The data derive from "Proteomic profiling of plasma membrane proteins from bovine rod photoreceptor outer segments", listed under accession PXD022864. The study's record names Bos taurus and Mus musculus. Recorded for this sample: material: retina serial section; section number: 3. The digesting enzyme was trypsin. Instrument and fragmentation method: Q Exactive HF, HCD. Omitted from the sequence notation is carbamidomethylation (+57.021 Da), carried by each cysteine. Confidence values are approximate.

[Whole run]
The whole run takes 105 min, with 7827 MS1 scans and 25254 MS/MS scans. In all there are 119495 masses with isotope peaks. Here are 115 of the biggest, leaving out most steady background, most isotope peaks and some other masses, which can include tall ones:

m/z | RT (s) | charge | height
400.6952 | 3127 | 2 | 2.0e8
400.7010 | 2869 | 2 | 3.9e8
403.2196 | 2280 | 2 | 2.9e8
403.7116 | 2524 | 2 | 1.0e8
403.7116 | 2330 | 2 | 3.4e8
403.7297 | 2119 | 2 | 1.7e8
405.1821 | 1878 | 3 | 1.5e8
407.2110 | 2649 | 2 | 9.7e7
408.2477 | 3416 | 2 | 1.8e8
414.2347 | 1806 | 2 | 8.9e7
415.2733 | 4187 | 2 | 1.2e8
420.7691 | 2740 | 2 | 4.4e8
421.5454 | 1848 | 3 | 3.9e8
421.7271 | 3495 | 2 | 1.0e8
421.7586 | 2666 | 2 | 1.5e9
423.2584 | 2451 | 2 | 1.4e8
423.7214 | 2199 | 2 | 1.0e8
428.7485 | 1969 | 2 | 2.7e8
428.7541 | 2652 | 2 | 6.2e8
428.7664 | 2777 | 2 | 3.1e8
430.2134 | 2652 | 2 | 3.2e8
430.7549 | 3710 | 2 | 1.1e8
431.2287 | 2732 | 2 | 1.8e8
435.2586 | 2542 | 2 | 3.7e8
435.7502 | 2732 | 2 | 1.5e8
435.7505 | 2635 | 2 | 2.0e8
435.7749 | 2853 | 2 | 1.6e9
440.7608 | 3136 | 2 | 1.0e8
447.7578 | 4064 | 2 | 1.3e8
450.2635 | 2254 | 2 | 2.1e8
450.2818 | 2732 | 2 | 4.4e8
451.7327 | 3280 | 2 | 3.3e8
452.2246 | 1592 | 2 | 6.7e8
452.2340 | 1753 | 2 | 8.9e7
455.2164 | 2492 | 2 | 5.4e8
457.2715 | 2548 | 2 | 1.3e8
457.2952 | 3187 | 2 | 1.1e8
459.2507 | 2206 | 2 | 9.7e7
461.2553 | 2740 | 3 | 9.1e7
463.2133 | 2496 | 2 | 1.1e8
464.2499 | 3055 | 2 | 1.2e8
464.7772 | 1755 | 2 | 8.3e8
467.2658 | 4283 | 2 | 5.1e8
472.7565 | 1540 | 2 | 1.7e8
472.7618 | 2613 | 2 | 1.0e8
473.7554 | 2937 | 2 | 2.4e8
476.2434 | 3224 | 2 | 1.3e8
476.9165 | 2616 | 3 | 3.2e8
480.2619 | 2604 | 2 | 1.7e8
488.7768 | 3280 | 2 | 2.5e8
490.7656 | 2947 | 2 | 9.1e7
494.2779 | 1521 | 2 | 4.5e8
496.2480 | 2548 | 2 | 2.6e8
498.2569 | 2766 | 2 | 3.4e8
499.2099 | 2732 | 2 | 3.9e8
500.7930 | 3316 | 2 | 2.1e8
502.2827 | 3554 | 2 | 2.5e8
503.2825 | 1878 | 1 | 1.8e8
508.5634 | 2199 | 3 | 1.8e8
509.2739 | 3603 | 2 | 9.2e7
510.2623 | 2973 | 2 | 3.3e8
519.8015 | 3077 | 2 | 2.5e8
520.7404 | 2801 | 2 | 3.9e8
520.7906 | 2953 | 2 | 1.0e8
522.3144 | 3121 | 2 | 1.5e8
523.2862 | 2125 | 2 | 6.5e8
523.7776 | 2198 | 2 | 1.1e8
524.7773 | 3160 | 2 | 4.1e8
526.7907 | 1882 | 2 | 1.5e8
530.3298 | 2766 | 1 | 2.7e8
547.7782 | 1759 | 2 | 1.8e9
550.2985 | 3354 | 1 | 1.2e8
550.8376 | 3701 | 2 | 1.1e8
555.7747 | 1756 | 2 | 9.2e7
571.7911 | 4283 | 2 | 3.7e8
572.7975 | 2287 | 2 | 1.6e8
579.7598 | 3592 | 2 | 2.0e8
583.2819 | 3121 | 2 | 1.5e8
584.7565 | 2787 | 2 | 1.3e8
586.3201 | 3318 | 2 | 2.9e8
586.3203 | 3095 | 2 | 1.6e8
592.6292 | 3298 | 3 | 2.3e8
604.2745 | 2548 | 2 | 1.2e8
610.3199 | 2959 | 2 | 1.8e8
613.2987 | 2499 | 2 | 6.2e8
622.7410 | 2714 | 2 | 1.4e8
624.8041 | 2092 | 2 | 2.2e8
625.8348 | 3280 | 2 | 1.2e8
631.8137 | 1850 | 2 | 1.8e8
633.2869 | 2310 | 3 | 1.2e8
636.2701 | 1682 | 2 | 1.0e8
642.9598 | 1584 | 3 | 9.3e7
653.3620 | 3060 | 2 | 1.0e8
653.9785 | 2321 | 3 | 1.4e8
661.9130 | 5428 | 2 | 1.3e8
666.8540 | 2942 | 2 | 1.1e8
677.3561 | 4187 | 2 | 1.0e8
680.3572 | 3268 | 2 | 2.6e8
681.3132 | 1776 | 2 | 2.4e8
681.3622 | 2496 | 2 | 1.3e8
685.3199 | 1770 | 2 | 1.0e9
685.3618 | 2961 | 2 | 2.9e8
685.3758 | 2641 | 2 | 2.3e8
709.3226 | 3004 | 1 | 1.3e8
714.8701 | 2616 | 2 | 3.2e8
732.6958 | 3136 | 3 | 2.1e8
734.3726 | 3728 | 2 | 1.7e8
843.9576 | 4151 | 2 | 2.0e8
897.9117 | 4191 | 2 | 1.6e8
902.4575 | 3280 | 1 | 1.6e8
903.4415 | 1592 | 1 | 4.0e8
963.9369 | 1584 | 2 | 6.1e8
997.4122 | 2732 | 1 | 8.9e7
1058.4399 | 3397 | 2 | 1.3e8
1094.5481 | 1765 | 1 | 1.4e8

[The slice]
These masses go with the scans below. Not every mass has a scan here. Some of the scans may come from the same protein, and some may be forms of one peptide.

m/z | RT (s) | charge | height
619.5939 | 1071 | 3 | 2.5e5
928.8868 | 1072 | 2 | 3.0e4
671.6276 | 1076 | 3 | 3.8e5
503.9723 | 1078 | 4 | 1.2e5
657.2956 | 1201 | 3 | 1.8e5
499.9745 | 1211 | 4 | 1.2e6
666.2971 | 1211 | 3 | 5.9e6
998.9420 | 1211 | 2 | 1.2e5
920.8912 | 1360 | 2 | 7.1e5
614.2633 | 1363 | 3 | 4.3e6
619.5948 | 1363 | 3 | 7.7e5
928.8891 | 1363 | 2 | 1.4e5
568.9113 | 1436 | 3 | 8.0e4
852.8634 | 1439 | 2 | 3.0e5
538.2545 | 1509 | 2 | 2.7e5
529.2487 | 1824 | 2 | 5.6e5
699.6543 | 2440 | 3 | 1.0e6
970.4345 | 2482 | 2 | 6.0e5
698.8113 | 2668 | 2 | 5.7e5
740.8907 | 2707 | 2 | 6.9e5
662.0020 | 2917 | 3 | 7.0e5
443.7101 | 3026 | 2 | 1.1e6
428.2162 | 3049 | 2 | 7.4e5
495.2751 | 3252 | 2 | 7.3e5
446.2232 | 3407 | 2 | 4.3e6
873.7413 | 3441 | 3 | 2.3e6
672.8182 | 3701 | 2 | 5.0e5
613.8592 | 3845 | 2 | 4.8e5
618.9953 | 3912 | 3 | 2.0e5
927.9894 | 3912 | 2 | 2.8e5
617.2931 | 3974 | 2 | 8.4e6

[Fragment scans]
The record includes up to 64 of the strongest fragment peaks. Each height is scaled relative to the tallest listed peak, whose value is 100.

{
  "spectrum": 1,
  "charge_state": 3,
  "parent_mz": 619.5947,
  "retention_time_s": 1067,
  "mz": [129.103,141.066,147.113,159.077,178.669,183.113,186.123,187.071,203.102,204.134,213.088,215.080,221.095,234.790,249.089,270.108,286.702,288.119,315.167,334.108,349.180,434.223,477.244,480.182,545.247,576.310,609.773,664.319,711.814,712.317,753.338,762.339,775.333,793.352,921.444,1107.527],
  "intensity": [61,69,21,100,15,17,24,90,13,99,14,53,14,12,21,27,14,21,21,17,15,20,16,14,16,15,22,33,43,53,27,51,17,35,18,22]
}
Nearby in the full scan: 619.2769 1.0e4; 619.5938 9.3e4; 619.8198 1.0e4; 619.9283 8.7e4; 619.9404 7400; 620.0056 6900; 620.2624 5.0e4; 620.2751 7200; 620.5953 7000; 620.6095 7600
Rank 1: GEM[Oxidation]TGEEGEKETETEGK - confident, 99%
From: Sodium/potassium/calcium exchanger 1 (Slc24a1, Q91WD8)
Matched peaks:
147.113 → y1
204.134 → y2
434.223 → y4
664.319 → y6
793.352 → y7
921.444 → y8
1107.527 → y10
711.814 → y13++
762.339 → y14++
187.071 → b2
334.108 → b3
129.103 → y1-H2O
186.123 → y2-H2O
315.167 → y3-H2O
545.247 → y5-H2O
609.773 → y11-H2O++
753.338 → y14-H2O++
270.108 → b3-CH4SO
159.077 → a2
221.095 → internal M[Oxidation]T-CO
249.089 → internal M[Oxidation]T
288.119 → internal TGE
712.317 → y13++ iso1

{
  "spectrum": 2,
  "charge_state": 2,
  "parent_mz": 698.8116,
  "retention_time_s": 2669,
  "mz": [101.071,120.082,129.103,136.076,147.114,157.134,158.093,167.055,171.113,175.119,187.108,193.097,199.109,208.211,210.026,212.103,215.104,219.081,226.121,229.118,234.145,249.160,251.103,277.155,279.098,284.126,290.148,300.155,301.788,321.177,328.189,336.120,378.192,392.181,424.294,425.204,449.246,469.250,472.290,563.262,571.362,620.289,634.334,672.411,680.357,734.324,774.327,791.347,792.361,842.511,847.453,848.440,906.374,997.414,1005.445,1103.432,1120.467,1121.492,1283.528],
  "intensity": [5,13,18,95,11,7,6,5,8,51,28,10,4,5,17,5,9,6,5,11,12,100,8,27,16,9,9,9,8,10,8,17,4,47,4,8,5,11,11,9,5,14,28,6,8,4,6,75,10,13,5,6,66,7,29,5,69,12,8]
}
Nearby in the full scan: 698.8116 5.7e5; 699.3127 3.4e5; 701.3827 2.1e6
Rank 1: LYDVDGNGCIDR - confident, 99%
From: Guanylyl cyclase-activating protein 1 (Guca1a, P43081)
Matched peaks:
175.119 → y1
290.148 → y2
563.262 → y4
620.289 → y5
734.324 → y6
791.347 → y7
906.374 → y8
1005.445 → y9
1120.467 → y10
1283.528 → y11
277.155 → b2
392.181 → b3
158.093 → y1-NH3
774.327 → y7-NH3
1103.432 → y10-NH3
249.160 → a2
187.108 → internal DV-CO
215.104 → internal DV
229.118 → internal ID
251.103 → internal YD-CO
279.098 → internal YD
136.076 → Imm-Y

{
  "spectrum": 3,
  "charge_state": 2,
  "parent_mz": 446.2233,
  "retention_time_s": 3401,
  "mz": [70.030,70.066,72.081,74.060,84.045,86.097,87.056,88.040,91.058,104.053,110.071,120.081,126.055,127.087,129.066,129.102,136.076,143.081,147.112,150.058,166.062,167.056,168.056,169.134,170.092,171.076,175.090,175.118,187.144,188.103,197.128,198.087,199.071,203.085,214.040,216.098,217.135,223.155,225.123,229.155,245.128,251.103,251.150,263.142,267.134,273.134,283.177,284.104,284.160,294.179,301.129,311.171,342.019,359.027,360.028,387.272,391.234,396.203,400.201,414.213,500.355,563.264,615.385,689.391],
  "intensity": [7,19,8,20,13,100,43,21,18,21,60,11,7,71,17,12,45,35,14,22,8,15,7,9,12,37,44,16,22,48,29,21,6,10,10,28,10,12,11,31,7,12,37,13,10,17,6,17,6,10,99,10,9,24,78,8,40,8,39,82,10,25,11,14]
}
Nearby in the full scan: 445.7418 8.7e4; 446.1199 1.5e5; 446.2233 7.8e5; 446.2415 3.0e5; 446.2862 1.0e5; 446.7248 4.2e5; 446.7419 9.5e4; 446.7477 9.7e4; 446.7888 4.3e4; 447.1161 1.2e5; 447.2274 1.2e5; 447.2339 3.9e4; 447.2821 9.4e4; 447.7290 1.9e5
Rank 1: NTIYHLM - leaning, 75%
From: Sodium/potassium/calcium exchanger 1 (Slc24a1, Q91WD8), if the peptide is right
Matched peaks:
150.058 → y1
263.142 → y2
400.201 → y3
563.264 → y4
216.098 → b2
198.087 → b2-H2O
199.071 → b2-NH3
311.171 → b3-H2O
87.056 → a1
188.103 → a2
414.213 → internal IYH
74.060 → Imm-T
86.097 → Imm-L/I
104.053 → Imm-M
110.071 → Imm-H
136.076 → Imm-Y

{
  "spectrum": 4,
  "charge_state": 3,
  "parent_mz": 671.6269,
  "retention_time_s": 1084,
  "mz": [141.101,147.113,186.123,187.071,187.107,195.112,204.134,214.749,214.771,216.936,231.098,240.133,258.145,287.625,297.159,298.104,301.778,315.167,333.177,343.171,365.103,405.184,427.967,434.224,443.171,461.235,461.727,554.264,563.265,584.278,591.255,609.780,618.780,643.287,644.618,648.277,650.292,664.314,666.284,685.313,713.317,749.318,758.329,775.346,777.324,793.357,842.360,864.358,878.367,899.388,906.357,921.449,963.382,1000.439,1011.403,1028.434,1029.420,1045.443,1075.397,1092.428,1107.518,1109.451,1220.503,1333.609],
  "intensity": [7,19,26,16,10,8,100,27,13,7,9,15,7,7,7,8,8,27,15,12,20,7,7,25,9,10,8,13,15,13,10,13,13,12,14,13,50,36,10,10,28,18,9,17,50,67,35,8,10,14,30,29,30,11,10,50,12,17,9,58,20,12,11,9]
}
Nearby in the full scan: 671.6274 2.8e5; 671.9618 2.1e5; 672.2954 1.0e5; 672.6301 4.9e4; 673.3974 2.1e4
Relative to scan 1, the neutral mass is about 156.10 Da heavier. Shared peaks include scan 1's y1, y2, y4, y6, y7, y8 and y10. Shifted by that mass: scan 1's b2 to 343.171 (b3 here).
Rank 1: RGEM[Oxidation]TGEEGEKETETEGK - confident, 99%
From: Sodium/potassium/calcium exchanger 1 (Slc24a1, Q91WD8)
Matched peaks:
147.113 → y1
204.134 → y2
333.177 → y3
434.224 → y4
563.265 → y5
664.314 → y6
793.357 → y7
921.449 → y8
461.235 → y8++
1107.518 → y10
554.264 → y10++
618.780 → y11++
343.171 → b3
591.255 → b5
648.277 → b6
777.324 → b7
906.357 → b8
963.382 → b9
1092.428 → b10
1220.503 → b11
186.123 → y2-H2O
187.107 → y2-NH3
315.167 → y3-H2O
775.346 → y7-H2O
609.780 → y11-H2O++
584.278 → b6-CH4SO
713.317 → b7-CH4SO
842.360 → b8-CH4SO
899.388 → b9-CH4SO
1028.434 → b10-CH4SO
1075.397 → b10-NH3
666.284 → b12-H2O++
878.367 → a8
650.292 → precursor-CH4SO+++
187.071 → internal GE
231.098 → internal ET
240.133 → internal EK-H2O
258.145 → internal EK

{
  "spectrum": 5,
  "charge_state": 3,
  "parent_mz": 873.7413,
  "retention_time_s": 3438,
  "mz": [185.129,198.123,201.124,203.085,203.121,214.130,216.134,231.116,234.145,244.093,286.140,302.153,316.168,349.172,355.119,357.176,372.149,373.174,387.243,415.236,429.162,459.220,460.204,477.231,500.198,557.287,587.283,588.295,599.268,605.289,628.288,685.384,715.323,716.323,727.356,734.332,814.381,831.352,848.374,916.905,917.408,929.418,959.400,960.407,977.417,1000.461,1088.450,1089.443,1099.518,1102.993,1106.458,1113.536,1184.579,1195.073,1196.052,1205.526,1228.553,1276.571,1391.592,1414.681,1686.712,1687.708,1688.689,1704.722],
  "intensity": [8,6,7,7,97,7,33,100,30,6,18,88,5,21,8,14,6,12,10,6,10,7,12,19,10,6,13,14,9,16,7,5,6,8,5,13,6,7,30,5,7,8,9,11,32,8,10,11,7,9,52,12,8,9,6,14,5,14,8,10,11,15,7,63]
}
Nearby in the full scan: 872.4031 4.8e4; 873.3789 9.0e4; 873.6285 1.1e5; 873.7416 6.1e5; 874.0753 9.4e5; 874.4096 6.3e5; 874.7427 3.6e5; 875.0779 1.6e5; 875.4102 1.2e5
Rank 1: VMALGDLSKPSEDAVEENEQQDSK - confident, 99%
From: Sodium/potassium/calcium exchanger 1 (Slc24a1, Q91WD8)
Matched peaks:
234.145 → y2
349.172 → y3
477.231 → y4
605.289 → y5
734.332 → y6
848.374 → y7
977.417 → y8
1106.458 → y9
1205.526 → y10
1276.571 → y11
1391.592 → y12
1704.722 → y15
916.905 → y16++
1102.993 → y20++
231.116 → b2
302.153 → b3
415.236 → b4
587.283 → b6
1414.681 → b14
216.134 → y2-H2O
459.220 → y4-H2O
460.204 → y4-NH3
716.323 → y6-H2O
831.352 → y7-NH3
959.400 → y8-H2O
1088.450 → y9-H2O
1089.443 → y9-NH3
1686.712 → y15-H2O
203.121 → a2
387.243 → a4
185.129 → internal AL
201.124 → internal LS
203.085 → internal MA
244.093 → internal EN
286.140 → internal LGD
316.168 → internal MAL
357.176 → internal ALGD
372.149 → internal NEQ
373.174 → internal GDLS
429.162 → internal PSED
500.198 → internal PSEDA
599.268 → internal PSEDAV
917.408 → y16++ iso1
960.407 → y8-H2O iso1
1687.708 → y15-H2O iso1

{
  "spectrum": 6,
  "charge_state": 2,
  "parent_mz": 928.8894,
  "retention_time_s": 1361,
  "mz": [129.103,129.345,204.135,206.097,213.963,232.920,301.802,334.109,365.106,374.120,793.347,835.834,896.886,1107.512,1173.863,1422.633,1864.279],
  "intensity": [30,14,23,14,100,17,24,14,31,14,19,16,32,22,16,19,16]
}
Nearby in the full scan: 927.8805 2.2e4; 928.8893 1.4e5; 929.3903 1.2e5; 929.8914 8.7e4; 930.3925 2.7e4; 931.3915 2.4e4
The same neutral mass as scan 1, in a different charge state, but 5 min later. Recurring here: that scan's b3, y2, y7 and y10.
Rank 1: GEM[Oxidation]TGEEGEKETETEGK - fairly confident, 90%
From: Sodium/potassium/calcium exchanger 1 (Slc24a1, Q91WD8)
Matched peaks:
204.135 → y2
793.347 → y7
1107.512 → y10
1422.633 → y13
334.109 → b3
129.103 → y1-H2O

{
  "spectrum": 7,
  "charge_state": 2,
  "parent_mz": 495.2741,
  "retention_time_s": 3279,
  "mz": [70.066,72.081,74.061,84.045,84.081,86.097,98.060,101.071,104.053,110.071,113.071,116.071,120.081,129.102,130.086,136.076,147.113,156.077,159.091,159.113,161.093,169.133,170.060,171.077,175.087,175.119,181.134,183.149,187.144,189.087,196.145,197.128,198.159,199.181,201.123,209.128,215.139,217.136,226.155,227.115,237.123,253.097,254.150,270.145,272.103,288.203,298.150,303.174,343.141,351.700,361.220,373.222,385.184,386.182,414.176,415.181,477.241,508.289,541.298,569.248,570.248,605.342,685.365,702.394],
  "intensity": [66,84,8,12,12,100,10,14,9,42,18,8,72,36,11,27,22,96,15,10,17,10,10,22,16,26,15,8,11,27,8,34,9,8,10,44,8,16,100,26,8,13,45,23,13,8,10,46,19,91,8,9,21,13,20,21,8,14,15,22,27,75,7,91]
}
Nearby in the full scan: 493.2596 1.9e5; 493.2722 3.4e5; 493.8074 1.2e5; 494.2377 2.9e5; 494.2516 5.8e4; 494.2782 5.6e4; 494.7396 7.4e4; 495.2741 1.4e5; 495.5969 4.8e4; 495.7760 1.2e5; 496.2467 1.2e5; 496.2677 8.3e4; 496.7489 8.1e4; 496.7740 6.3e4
Rank 1: TSVPPFSVR - confident, 99%
From: Carbonic anhydrase 14 (Ca14, Q9WVT6)
Matched peaks:
175.119 → y1
361.220 → y3
508.289 → y4
605.342 → y5
303.174 → y5++
702.394 → y6
351.700 → y6++
189.087 → b2
685.365 → y6-NH3
171.077 → b2-H2O
270.145 → b3-H2O
74.061 → a1
161.093 → a2
70.066 → Imm-P
72.081 → Imm-V
120.081 → Imm-F

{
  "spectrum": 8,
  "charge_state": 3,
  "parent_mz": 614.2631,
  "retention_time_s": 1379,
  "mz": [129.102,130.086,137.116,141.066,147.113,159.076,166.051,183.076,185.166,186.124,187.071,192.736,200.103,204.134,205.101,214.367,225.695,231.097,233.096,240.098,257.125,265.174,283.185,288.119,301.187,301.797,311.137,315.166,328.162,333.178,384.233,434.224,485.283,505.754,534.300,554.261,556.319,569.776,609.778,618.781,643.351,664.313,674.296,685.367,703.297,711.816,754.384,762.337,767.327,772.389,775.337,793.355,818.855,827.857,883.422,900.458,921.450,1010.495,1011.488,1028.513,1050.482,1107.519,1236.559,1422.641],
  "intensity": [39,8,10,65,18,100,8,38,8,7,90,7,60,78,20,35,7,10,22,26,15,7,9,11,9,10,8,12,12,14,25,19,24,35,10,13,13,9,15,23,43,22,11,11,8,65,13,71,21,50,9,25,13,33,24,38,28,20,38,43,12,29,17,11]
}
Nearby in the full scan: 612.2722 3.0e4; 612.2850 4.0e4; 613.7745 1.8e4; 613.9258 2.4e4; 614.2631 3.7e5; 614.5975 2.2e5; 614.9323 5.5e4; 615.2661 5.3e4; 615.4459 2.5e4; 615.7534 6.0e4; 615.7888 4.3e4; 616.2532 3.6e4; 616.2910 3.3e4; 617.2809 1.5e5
Compared with scan 1, the neutral mass is about 15.99 Da lighter. The peaks in common include that scan's y2, y4, y6, y7, y8, y10, y13++ and y14++.
Rank 1: GEMTGEEGEKETETEGK - confident, 99%
From: Sodium/potassium/calcium exchanger 1 (Slc24a1, Q91WD8)
Matched peaks:
147.113 → y1
204.134 → y2
333.178 → y3
434.224 → y4
664.313 → y6
793.355 → y7
921.450 → y8
1050.482 → y9
1107.519 → y10
554.261 → y10++
1236.559 → y11
618.781 → y11++
711.816 → y13++
762.337 → y14++
827.857 → y15++
187.071 → b2
129.102 → y1-H2O
130.086 → y1-NH3
186.124 → y2-H2O
315.166 → y3-H2O
775.337 → y7-H2O
609.778 → y11-H2O++
674.296 → y12-H2O++
703.297 → y13-NH3++
818.855 → y15-H2O++
159.076 → a2
205.101 → internal MT-CO
231.097 → internal ET
233.096 → internal MT
288.119 → internal TGE

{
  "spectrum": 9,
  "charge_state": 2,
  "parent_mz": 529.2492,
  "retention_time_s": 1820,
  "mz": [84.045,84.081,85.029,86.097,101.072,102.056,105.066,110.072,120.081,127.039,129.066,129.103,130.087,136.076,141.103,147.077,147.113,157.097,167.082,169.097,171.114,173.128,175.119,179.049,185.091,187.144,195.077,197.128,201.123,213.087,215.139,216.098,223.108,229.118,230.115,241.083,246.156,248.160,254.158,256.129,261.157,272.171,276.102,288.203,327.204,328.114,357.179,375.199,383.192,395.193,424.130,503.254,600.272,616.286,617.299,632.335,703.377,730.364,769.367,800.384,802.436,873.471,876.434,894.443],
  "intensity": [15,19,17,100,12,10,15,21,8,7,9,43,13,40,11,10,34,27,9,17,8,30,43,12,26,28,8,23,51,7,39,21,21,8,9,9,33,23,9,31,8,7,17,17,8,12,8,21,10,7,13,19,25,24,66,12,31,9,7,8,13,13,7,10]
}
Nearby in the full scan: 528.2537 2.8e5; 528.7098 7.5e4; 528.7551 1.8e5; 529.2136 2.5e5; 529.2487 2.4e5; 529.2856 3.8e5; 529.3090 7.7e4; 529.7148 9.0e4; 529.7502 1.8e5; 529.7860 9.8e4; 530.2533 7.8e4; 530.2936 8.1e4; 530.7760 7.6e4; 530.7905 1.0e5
Rank 1: [Gln->pyro-Glu]-QESLNQEAR - confident, 99%
From: Sodium/potassium/calcium exchanger 1 (Slc24a1, Q91WD8)
Matched peaks:
175.119 → y1
246.156 → y2
375.199 → y3
503.254 → y4
617.299 → y5
241.083 → b2
328.114 → b3
600.272 → y5-NH3
357.179 → y6-NH3++
800.384 → y7-NH3
84.045 → a1
213.087 → a2
86.097 → Imm-L/I
101.072 → Imm-Q
102.056 → Imm-E

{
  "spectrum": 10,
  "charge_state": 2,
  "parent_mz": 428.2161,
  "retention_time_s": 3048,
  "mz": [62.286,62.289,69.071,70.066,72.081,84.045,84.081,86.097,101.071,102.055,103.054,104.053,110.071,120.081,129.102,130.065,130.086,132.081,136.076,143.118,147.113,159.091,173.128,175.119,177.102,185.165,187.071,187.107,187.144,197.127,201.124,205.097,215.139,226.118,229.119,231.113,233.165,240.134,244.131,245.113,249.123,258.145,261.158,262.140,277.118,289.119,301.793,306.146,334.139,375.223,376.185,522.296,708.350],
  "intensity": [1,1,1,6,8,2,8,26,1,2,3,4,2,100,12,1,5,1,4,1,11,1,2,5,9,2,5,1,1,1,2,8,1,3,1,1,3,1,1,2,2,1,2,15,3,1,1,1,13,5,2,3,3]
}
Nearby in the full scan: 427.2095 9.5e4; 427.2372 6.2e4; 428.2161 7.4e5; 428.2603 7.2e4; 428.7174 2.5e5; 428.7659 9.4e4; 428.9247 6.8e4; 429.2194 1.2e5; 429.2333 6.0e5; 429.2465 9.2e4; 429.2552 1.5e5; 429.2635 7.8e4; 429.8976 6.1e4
Rank 1: FGEFIDK - confident, 99%
From: ATP synthase peripheral stalk subunit b, mitochondrial (Atp5pb, Q9CQQ7)
Matched peaks:
147.113 → y1
262.140 → y2
375.223 → y3
522.296 → y4
708.350 → y6
205.097 → b2
334.139 → b3
129.102 → y1-H2O
130.086 → y1-NH3
244.131 → y2-H2O
245.113 → y2-NH3
177.102 → a2
306.146 → a3
187.071 → internal GE
201.124 → internal ID-CO
229.119 → internal ID
233.165 → internal FI-CO
249.123 → internal EF-CO
261.158 → internal FI
277.118 → internal EF
376.185 → internal FID
84.045 → Imm-E-H2O
84.081 → Imm-K-NH3
86.097 → Imm-L/I
102.055 → Imm-E
120.081 → Imm-F

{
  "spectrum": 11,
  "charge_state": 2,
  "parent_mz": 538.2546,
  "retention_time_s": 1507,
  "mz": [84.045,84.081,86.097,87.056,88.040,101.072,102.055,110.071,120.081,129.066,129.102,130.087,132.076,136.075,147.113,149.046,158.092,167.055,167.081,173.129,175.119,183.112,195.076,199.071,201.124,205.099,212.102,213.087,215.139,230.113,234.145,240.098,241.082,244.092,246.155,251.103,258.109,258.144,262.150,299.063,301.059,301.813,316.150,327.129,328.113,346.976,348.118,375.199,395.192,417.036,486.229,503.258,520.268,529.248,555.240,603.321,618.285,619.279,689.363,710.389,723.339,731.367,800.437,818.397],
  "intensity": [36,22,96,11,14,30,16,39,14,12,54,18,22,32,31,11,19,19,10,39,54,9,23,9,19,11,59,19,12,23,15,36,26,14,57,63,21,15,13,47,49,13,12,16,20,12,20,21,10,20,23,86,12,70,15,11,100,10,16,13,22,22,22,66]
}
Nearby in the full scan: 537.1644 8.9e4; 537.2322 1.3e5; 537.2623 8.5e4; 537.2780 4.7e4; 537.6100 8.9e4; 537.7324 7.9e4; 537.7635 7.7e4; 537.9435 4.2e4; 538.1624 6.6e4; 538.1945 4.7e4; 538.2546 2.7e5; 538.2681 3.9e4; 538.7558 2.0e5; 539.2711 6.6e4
Against scan 9, the neutral mass is about 18.01 Da heavier. Shared peaks include that scan's y1, y2, y3 and y4.
Rank 1: QESLN[Deamidated]QEAR - confident, 99%
From: Sodium/potassium/calcium exchanger 1 (Slc24a1, Q91WD8)
Matched peaks:
175.119 → y1
246.155 → y2
375.199 → y3
503.258 → y4
618.285 → y5
731.367 → y6
818.397 → y7
258.109 → b2
158.092 → y1-NH3
486.229 → y4-NH3
240.098 → b2-H2O
241.082 → b2-NH3
327.129 → b3-H2O
328.113 → b3-NH3
555.240 → b5-H2O
101.072 → a1
230.113 → a2
529.248 → precursor-H2O++
173.129 → internal SL-CO
183.112 → internal SL-H2O
201.124 → internal SL
244.092 → internal N[Deamidated]Q
316.150 → internal SLN[Deamidated]
84.045 → Imm-E-H2O
86.097 → Imm-L/I
102.055 → Imm-E

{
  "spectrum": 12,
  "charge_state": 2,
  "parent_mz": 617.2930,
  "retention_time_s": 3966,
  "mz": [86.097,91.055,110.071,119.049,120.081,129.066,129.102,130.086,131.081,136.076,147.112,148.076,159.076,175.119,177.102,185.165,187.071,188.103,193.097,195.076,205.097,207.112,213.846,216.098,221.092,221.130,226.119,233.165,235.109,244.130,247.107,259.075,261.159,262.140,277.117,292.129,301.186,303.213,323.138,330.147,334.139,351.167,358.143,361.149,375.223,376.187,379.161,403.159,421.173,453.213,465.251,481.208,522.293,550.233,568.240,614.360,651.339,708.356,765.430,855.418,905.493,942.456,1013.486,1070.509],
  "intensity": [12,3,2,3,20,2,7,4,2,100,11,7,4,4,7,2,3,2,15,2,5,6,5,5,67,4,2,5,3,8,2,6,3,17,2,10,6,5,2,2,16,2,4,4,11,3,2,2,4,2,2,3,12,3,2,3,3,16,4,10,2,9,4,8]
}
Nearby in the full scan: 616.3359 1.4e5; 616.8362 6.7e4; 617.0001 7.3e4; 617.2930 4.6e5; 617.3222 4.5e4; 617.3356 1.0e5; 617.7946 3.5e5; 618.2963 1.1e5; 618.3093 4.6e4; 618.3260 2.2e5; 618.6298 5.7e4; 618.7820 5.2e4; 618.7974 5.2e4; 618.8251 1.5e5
Compared with scan 10, this peptide measures about 378.15 Da heavier. Shared peaks include scan 10's y1, y2, y3, y4 and y6.
Rank 1: YGASFGEFIDK - confident, 99%
From: ATP synthase peripheral stalk subunit b, mitochondrial (Atp5pb, Q9CQQ7)
Matched peaks:
147.112 → y1
262.140 → y2
375.223 → y3
522.293 → y4
651.339 → y5
708.356 → y6
855.418 → y7
942.456 → y8
1013.486 → y9
1070.509 → y10
221.092 → b2
292.129 → b3
379.161 → b4
129.102 → y1-H2O
130.086 → y1-NH3
244.130 → y2-H2O
361.149 → b4-H2O
193.097 → a2
351.167 → a4
129.066 → internal GA
131.081 → internal AS-CO
159.076 → internal AS
177.102 → internal FG-CO
187.071 → internal GE
205.097 → internal FG
207.112 → internal SF-CO
216.098 → internal GAS
233.165 → internal FI-CO
235.109 → internal SF
261.159 → internal FI
277.117 → internal EF
334.139 → internal FGE
376.187 → internal FID
421.173 → internal SFGE
481.208 → internal FGEF
86.097 → Imm-L/I
120.081 → Imm-F
136.076 → Imm-Y

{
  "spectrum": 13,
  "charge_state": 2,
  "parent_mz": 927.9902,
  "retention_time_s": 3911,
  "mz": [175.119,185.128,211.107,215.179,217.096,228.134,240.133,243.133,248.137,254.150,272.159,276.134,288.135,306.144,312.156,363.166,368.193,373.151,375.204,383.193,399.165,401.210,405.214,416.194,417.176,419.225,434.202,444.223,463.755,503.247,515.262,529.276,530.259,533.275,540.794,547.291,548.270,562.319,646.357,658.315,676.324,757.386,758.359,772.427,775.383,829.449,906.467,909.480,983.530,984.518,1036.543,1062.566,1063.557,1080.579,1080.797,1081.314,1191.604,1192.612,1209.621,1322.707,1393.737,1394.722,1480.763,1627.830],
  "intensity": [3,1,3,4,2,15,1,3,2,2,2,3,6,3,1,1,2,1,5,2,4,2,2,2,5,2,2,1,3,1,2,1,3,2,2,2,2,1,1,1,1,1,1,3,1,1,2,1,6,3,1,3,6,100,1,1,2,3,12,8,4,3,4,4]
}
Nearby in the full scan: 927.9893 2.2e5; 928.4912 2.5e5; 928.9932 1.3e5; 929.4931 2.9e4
Rank 1: VQFSALEPGPGPSAQTIR - confident, 99%
From: Arrestin-C (Arr3, Q9EQP6)
Matched peaks:
175.119 → y1
772.427 → y7
829.449 → y8
463.755 → y9++
983.530 → y10
1080.579 → y11
540.794 → y11++
1209.621 → y12
1322.707 → y13
1393.737 → y14
1480.763 → y15
1627.830 → y16
228.134 → b2
375.204 → b3
533.275 → b5
646.357 → b6
909.480 → y9-NH3
1062.566 → y11-H2O
1063.557 → y11-NH3
1191.604 → y12-H2O
1192.612 → y12-NH3
211.107 → b2-NH3
444.223 → b4-H2O
515.262 → b5-H2O
757.386 → b7-H2O
758.359 → b7-NH3
185.128 → internal AL
243.133 → internal LE
248.137 → internal QF-CO
254.150 → internal SAL-H2O
272.159 → internal SAL
276.134 → internal QF
288.135 → internal FSA-H2O
306.144 → internal FSA
363.166 → internal QFS
419.225 → internal FSAL
434.202 → internal QFSA

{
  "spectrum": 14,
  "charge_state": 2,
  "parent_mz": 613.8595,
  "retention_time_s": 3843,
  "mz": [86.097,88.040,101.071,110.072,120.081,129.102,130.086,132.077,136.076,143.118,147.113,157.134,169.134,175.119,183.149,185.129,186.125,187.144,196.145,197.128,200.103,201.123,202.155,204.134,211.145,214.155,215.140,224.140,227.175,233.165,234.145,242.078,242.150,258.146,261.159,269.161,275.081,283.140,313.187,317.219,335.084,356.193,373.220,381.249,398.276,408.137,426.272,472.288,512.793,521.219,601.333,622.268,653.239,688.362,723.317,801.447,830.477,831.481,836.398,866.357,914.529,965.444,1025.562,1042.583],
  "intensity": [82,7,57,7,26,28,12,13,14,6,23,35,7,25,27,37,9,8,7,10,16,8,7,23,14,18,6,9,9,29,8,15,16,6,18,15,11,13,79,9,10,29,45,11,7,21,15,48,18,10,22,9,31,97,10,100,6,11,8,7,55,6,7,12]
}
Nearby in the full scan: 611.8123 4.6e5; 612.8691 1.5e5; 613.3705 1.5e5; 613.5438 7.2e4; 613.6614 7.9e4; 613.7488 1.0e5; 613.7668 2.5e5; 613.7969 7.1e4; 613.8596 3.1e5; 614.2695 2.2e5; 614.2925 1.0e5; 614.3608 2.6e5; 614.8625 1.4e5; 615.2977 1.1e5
Rank 1: LAQLLSEVPTR - confident, 99%
From: UPF0606 protein KIAA1549 (Kiaa1549, Q68FD9)
Matched peaks:
175.119 → y1
373.220 → y3
472.288 → y4
601.333 → y5
688.362 → y6
801.447 → y7
914.529 → y8
1042.583 → y9
185.129 → b2
313.187 → b3
426.272 → b4
356.193 → y3-NH3
1025.562 → y9-NH3
512.793 → y9-H2O++
157.134 → a2
398.276 → a4
169.134 → internal VP-CO
197.128 → internal VP
200.103 → internal AQ
201.123 → internal LS
214.155 → internal QL-CO
227.175 → internal LL
242.150 → internal QL
86.097 → Imm-L/I
101.071 → Imm-Q

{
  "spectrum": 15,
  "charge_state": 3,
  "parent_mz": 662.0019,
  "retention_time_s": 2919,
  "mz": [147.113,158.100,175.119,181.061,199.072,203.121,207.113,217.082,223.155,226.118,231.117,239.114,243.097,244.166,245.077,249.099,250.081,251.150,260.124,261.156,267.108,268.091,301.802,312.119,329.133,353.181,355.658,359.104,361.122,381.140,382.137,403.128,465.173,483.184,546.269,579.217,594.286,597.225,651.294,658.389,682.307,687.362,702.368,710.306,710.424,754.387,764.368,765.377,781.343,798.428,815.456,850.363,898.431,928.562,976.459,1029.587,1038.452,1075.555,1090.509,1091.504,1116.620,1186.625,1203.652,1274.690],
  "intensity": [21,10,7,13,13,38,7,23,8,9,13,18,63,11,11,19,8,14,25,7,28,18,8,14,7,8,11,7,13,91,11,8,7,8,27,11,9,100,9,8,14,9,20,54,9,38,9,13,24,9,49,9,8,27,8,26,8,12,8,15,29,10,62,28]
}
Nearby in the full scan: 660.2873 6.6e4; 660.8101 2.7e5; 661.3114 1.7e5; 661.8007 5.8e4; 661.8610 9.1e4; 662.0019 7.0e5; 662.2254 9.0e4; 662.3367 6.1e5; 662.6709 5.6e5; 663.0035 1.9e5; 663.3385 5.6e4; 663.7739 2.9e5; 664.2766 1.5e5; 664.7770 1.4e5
Rank 1: HEDTNLASSTILRPGMNK - confident, 99%
From: Arrestin-C (Arr3, Q9EQP6)
Matched peaks:
147.113 → y1
261.156 → y2
546.269 → y5
702.368 → y6
815.456 → y7
1029.587 → y9
1116.620 → y10
1203.652 → y11
1274.690 → y12
267.108 → b2
382.137 → b3
483.184 → b4
597.225 → b5
710.306 → b6
355.658 → b6++
781.343 → b7
798.428 → y7-NH3
1186.625 → y11-NH3
249.099 → b2-H2O
465.173 → b4-H2O
579.217 → b5-H2O
850.363 → b8-H2O
1038.452 → b10-H2O
239.114 → a2
199.072 → internal DT-H2O
217.082 → internal DT
245.077 → internal ED

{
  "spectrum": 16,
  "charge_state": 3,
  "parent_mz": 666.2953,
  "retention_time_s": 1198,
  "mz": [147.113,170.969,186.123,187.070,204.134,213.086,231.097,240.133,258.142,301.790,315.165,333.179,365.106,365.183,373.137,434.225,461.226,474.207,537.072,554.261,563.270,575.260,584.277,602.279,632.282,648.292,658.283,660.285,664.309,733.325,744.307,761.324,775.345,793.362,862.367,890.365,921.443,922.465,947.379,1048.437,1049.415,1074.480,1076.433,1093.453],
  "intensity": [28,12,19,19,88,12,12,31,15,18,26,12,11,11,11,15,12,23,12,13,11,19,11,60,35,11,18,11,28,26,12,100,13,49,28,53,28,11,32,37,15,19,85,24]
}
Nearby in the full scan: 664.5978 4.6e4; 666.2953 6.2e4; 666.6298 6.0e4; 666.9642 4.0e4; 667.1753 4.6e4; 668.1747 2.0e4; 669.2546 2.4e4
Against scan 4, the neutral mass is about 15.99 Da lighter. The peaks in common include that scan's y3, y4, y5, y6, y7, y8, y8++ and y10++. Moved by the same mass: that scan's b5 to 575.260, b6 to 632.282, b7 to 761.324, b8 to 890.365, b9 to 947.379.
Rank 1: RGEMTGEEGEKETETEGK - confident, 99%
From: Sodium/potassium/calcium exchanger 1 (Slc24a1, Q91WD8)
Matched peaks:
147.113 → y1
204.134 → y2
333.179 → y3
434.225 → y4
563.270 → y5
664.309 → y6
793.362 → y7
921.443 → y8
461.226 → y8++
554.261 → y10++
474.207 → b4
575.260 → b5
632.282 → b6
761.324 → b7
890.365 → b8
947.379 → b9
1076.433 → b10
186.123 → y2-H2O
315.165 → y3-H2O
775.345 → y7-H2O
744.307 → b7-NH3
658.283 → b12-H2O++
733.325 → a7
862.367 → a8
1048.437 → a10
660.285 → precursor-H2O+++
187.070 → internal GE
213.086 → internal ET-H2O
231.097 → internal ET
240.133 → internal EK-H2O
258.142 → internal EK
373.137 → internal GEEG

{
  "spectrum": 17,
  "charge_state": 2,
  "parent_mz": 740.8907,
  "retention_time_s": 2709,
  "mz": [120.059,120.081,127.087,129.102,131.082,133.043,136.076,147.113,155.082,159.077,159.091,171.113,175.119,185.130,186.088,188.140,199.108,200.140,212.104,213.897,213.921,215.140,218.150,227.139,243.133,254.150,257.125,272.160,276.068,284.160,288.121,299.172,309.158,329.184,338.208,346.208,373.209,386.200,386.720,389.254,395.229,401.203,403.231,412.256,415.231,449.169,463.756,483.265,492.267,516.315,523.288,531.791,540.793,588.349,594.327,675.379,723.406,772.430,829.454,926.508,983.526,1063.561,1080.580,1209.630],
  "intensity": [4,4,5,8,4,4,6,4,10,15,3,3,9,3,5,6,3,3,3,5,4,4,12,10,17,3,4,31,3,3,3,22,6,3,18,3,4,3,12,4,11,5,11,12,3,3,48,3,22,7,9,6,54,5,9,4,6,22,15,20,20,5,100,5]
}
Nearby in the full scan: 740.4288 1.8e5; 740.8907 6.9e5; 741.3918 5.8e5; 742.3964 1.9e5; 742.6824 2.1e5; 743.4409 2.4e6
Compared with scan 13, this peptide measures about 374.20 Da lighter. Recurring here: scan 13's y1, y7, y8, y9++, y10, y11, y11++ and y12. Moved by the same mass: scan 13's b5 to 159.077 (b2 here), b6 to 272.160 (b3 here).
Rank 1: SALEPGPGPSAQTIR - confident, 99%
From: Arrestin-C (Arr3, Q9EQP6)
Matched peaks:
175.119 → y1
389.254 → y3
588.349 → y5
675.379 → y6
772.430 → y7
386.720 → y7++
829.454 → y8
415.231 → y8++
926.508 → y9
463.756 → y9++
983.526 → y10
492.267 → y10++
1080.580 → y11
540.793 → y11++
1209.630 → y12
159.077 → b2
272.160 → b3
401.203 → b4
483.265 → y10-H2O++
1063.561 → y11-NH3
531.791 → y11-H2O++
254.150 → b3-H2O
131.082 → a2
373.209 → a4
127.087 → internal PG-CO
155.082 → internal PG
185.130 → internal AL
212.104 → internal GPG
215.140 → internal TI
243.133 → internal LE
309.158 → internal PGPG

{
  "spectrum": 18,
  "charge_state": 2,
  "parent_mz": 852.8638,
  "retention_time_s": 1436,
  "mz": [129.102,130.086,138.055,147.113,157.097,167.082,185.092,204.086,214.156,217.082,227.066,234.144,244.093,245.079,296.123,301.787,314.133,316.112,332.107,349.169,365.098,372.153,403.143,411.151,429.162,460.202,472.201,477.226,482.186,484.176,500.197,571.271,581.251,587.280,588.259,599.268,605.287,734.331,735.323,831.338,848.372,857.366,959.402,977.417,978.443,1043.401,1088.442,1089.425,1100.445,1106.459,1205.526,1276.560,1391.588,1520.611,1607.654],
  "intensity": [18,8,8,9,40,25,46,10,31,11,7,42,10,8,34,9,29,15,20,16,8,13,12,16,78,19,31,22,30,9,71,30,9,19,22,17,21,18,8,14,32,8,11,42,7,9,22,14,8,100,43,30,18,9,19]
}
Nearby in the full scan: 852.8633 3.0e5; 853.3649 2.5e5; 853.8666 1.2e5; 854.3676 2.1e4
Compared with scan 5, this peptide measures about 914.49 Da lighter. Shared peaks include scan 5's y5, y6, y7, y8, y9, y10, y11 and y12. Moved by the same mass: that scan's b14 to 500.197 (b5 here).
Rank 1: PSEDAVEENEQQDSK - confident, 99%
From: Sodium/potassium/calcium exchanger 1 (Slc24a1, Q91WD8)
Matched peaks:
147.113 → y1
234.144 → y2
349.169 → y3
477.226 → y4
605.287 → y5
734.331 → y6
848.372 → y7
977.417 → y8
1106.459 → y9
1205.526 → y10
1276.560 → y11
1391.588 → y12
1520.611 → y13
1607.654 → y14
185.092 → b2
314.133 → b3
429.162 → b4
500.197 → b5
599.268 → b6
1100.445 → b10
129.102 → y1-H2O
130.086 → y1-NH3
460.202 → y4-NH3
587.280 → y5-H2O
588.259 → y5-NH3
831.338 → y7-NH3
959.402 → y8-H2O
1088.442 → y9-H2O
1089.425 → y9-NH3
167.082 → b2-H2O
296.123 → b3-H2O
411.151 → b4-H2O
482.186 → b5-H2O
581.251 → b6-H2O
157.097 → a2
472.201 → a5
571.271 → a6
217.082 → internal SE
227.066 → internal ED-H2O
244.093 → internal EN
245.079 → internal ED
316.112 → internal EDA
332.107 → internal SED
372.153 → internal NEQ
403.143 → internal SEDA

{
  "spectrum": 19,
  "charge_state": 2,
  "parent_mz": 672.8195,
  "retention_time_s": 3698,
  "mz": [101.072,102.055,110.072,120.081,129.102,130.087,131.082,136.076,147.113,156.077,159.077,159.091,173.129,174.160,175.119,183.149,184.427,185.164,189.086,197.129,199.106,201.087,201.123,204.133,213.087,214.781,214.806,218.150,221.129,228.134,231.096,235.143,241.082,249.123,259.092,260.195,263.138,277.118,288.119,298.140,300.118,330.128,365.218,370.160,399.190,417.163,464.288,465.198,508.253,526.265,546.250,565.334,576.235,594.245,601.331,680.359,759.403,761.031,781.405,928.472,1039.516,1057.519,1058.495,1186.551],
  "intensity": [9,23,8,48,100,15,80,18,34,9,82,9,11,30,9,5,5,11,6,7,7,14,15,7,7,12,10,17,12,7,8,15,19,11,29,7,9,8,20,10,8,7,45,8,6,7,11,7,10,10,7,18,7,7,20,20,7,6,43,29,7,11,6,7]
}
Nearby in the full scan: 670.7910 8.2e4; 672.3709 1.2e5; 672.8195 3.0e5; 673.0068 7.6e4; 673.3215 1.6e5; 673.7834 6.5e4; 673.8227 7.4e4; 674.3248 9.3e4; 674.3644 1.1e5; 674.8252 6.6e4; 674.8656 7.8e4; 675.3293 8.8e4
Rank 1: SAEEFTDTVFAK - confident, 99%
From: Guanylyl cyclase-activating protein 1 (Guca1a, P43081)
Matched peaks:
147.113 → y1
218.150 → y2
365.218 → y3
464.288 → y4
565.334 → y5
680.359 → y6
781.405 → y7
928.472 → y8
1057.519 → y9
1186.551 → y10
159.077 → b2
288.119 → b3
417.163 → b4
129.102 → y1-H2O
130.087 → y1-NH3
201.123 → y2-NH3
1039.516 → y9-H2O
131.082 → a2
201.087 → internal AE
221.129 → internal FT-CO
231.096 → internal EE-CO
241.082 → internal EE-H2O
249.123 → internal FT
259.092 → internal EE
277.118 → internal EF
330.128 → internal AEE
465.198 → internal FTDT
102.055 → Imm-E
120.081 → Imm-F

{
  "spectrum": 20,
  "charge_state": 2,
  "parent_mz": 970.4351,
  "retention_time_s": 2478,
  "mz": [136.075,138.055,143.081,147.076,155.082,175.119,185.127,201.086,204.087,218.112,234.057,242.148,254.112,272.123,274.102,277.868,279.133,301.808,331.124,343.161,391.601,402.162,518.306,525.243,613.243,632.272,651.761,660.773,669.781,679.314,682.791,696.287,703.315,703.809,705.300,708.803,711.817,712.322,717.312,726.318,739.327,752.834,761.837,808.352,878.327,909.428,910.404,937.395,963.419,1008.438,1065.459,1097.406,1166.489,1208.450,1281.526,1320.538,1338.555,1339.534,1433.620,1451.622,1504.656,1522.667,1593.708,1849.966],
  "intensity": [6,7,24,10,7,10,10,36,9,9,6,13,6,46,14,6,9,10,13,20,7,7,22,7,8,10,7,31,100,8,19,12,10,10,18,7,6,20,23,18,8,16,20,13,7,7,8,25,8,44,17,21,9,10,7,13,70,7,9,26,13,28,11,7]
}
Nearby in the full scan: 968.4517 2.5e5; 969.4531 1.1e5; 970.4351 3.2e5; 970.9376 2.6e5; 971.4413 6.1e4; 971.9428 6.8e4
Rank 1: LQNGEHEEAGTGDLAAEAAG - confident, 99%
From: Guanylyl cyclase-activating protein 1 (Guca1a, P43081)
Matched peaks:
147.076 → y2
218.112 → y3
242.148 → b2
679.314 → b6
808.352 → b7
937.395 → b8
1008.438 → b9
1065.459 → b10
1166.489 → b11
1338.555 → b13
669.781 → b13++
1451.622 → b14
726.318 → b14++
1522.667 → b15
761.837 → b15++
1593.708 → b16
1320.538 → b13-H2O
660.773 → b13-H2O++
1433.620 → b14-H2O
717.312 → b14-H2O++
1504.656 → b15-H2O
752.834 → b15-H2O++
143.081 → internal AA
185.127 → internal LA
201.086 → internal EA
254.112 → internal AAE-H2O
272.123 → internal AAE
274.102 → internal TGD
331.124 → internal GTGD
343.161 → internal AAEA

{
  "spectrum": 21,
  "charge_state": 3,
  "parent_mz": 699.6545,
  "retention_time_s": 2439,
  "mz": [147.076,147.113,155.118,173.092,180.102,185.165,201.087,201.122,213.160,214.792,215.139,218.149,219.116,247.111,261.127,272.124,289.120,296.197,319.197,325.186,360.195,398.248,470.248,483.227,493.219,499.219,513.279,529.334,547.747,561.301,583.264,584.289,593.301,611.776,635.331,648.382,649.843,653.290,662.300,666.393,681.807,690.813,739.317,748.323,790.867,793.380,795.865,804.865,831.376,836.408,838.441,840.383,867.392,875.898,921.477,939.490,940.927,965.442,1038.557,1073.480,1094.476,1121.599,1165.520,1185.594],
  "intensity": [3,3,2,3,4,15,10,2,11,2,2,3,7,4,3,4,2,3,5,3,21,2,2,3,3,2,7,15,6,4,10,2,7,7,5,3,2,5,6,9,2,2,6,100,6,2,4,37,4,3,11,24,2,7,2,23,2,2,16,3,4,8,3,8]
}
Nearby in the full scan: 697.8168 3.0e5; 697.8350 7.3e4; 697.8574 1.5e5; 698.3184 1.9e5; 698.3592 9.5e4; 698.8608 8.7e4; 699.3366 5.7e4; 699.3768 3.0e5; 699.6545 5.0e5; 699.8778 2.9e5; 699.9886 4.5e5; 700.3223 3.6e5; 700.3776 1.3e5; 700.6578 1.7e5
Compared with scan 20, this peptide measures about 157.09 Da heavier. Shared peaks include that scan's y2. Shifted by that mass, divided by the ion's charge: scan 20's b6 to 836.408 (b7 here), b7 to 965.442 (b8 here), b8 to 1094.476 (b9 here), b9 to 1165.520 (b10 here), b13++ to 748.323 (b14++ here).
Rank 1: RLQN[Deamidated]GEHEEAGTGDLAAEAAG - confident, 98%
From: Guanylyl cyclase-activating protein 1 (Guca1a, P43081)
Matched peaks:
147.076 → y2
398.248 → b3
513.279 → b4
836.408 → b7
965.442 → b8
483.227 → b8++
1094.476 → b9
547.747 → b9++
1165.520 → b10
583.264 → b10++
611.776 → b11++
662.300 → b12++
690.813 → b13++
748.323 → b14++
804.865 → b15++
840.383 → b16++
875.898 → b17++
653.290 → b12-H2O++
681.807 → b13-H2O++
739.317 → b14-H2O++
795.865 → b15-H2O++
831.376 → b16-H2O++
867.392 → b17-NH3++
173.092 → internal EA-CO
201.087 → internal EA
272.124 → internal AAE

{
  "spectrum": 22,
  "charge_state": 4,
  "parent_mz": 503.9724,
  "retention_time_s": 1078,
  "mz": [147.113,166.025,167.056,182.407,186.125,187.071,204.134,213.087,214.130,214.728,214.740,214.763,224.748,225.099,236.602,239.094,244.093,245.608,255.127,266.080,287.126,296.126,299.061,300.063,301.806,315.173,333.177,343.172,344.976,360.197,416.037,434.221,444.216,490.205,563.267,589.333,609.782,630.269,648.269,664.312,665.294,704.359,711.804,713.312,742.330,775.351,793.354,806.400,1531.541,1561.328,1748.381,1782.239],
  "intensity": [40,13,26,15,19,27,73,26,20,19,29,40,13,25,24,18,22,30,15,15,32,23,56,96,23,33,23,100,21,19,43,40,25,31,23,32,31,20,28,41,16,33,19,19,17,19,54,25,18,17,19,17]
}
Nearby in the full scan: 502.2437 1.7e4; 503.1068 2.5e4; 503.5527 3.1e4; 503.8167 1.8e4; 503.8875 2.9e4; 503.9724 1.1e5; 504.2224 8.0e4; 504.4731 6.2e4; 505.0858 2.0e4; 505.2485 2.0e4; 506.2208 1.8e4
The same neutral mass as scan 4, at another charge and at about the same time. Shared peaks include that scan's b6, y1, y2, y3, y4, y5, y6 and y7.
Rank 1: RGEM[Oxidation]TGEEGEKETETEGK - confident, 99%
From: Sodium/potassium/calcium exchanger 1 (Slc24a1, Q91WD8)
Matched peaks:
147.113 → y1
204.134 → y2
333.177 → y3
434.221 → y4
563.267 → y5
664.312 → y6
793.354 → y7
711.804 → y13++
214.130 → b2
343.172 → b3
490.205 → b4
245.608 → b4++
296.126 → b5++
648.269 → b6
186.125 → y2-H2O
775.351 → y7-H2O
609.782 → y11-H2O++
236.602 → b4-H2O++
287.126 → b5-H2O++
630.269 → b6-H2O
315.173 → a3
187.071 → internal GE

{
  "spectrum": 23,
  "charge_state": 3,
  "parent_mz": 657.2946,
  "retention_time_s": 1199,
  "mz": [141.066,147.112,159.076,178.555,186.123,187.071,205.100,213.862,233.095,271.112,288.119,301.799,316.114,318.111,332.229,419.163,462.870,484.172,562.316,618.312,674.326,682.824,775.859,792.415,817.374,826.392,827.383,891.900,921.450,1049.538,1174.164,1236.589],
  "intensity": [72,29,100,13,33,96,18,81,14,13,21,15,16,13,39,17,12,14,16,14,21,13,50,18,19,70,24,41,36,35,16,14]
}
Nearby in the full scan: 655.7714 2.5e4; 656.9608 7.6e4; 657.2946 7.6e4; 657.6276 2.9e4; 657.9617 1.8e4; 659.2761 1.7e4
Rank 1: GEMTGEEGEKETETEGKK isolated at M+1 - confident, 99%
From: Sodium/potassium/calcium exchanger 1 (Slc24a1, Q91WD8)
Matched peaks:
147.112 → y1
332.229 → y3
562.316 → y5
792.415 → y7
921.450 → y8
1049.538 → y9
618.312 → y11++
682.824 → y12++
775.859 → y14++
826.392 → y15++
891.900 → y16++
187.071 → b2
318.111 → b3
419.163 → b4
674.326 → y6-NH3
817.374 → y15-H2O++
159.076 → a2
186.123 → internal GK
205.100 → internal MT-CO
233.095 → internal MT
288.119 → internal TGE
316.114 → internal GEE

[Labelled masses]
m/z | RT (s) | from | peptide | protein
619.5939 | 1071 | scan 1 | GEM[Oxidation]TGEEGEKETETEGK | Slc24a1
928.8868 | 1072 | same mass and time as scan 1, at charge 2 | GEM[Oxidation]TGEEGEKETETEGK | Slc24a1
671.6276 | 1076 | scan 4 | RGEM[Oxidation]TGEEGEKETETEGK | Slc24a1
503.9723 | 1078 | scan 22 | RGEM[Oxidation]TGEEGEKETETEGK | Slc24a1
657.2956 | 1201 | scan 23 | GEMTGEEGEKETETEGKK isolated at M+1 | Slc24a1
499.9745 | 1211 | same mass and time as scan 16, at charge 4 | RGEMTGEEGEKETETEGK | Slc24a1
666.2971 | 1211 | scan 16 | RGEMTGEEGEKETETEGK | Slc24a1
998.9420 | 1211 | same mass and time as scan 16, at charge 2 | RGEMTGEEGEKETETEGK | Slc24a1
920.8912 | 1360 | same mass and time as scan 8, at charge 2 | GEMTGEEGEKETETEGK | Slc24a1
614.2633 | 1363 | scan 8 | GEMTGEEGEKETETEGK | Slc24a1
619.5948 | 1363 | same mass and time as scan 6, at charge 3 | GEM[Oxidation]TGEEGEKETETEGK | Slc24a1
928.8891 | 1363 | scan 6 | GEM[Oxidation]TGEEGEKETETEGK | Slc24a1
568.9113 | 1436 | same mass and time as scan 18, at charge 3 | PSEDAVEENEQQDSK | Slc24a1
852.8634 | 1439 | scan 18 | PSEDAVEENEQQDSK | Slc24a1
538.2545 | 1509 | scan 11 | QESLN[Deamidated]QEAR | Slc24a1
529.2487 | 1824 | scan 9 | [Gln->pyro-Glu]-QESLNQEAR | Slc24a1
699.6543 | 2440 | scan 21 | RLQN[Deamidated]GEHEEAGTGDLAAEAAG | Guca1a
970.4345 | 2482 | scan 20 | LQNGEHEEAGTGDLAAEAAG | Guca1a
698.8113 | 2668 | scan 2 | LYDVDGNGCIDR | Guca1a
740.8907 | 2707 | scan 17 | SALEPGPGPSAQTIR | Arr3
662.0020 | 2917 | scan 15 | HEDTNLASSTILRPGMNK | Arr3
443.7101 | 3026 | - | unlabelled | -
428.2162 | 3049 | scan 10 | FGEFIDK | Atp5pb
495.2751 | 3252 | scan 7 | TSVPPFSVR | Ca14
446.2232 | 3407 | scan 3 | NTIYHLM (uncertain) | Slc24a1, if the peptide is right
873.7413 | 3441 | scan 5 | VMALGDLSKPSEDAVEENEQQDSK | Slc24a1
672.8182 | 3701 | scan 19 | SAEEFTDTVFAK | Guca1a
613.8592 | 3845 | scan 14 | LAQLLSEVPTR | Kiaa1549
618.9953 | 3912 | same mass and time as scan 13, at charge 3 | VQFSALEPGPGPSAQTIR | Arr3
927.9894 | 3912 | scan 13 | VQFSALEPGPGPSAQTIR | Arr3
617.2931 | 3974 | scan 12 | YGASFGEFIDK | Atp5pb

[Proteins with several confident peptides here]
- Scans 1, 4, 5, 6, 8, 9, 11, 16, 18, 22 and 23: 6 peptides of Sodium/potassium/calcium exchanger 1 (Slc24a1, Q91WD8). These scans cover residues 589-612, 659-667 and 719-737 of its 1130 residues. Scan 3 may belong here too.
- Scans 2, 19, 20 and 21: 4 peptides of Guanylyl cyclase-activating protein 1 (Guca1a, P43081). These scans cover residues 98-109, 131-142 and 182-202 of its 202 residues.
- Scans 10 and 12: 2 peptides of ATP synthase peripheral stalk subunit b, mitochondrial (Atp5pb, Q9CQQ7). These scans cover residues 116-126 of its 256 residues.
- Scans 13, 15 and 17: 3 peptides of Arrestin-C (Arr3, Q9EQP6). These scans cover residues 168-185 and 292-309 of its 381 residues.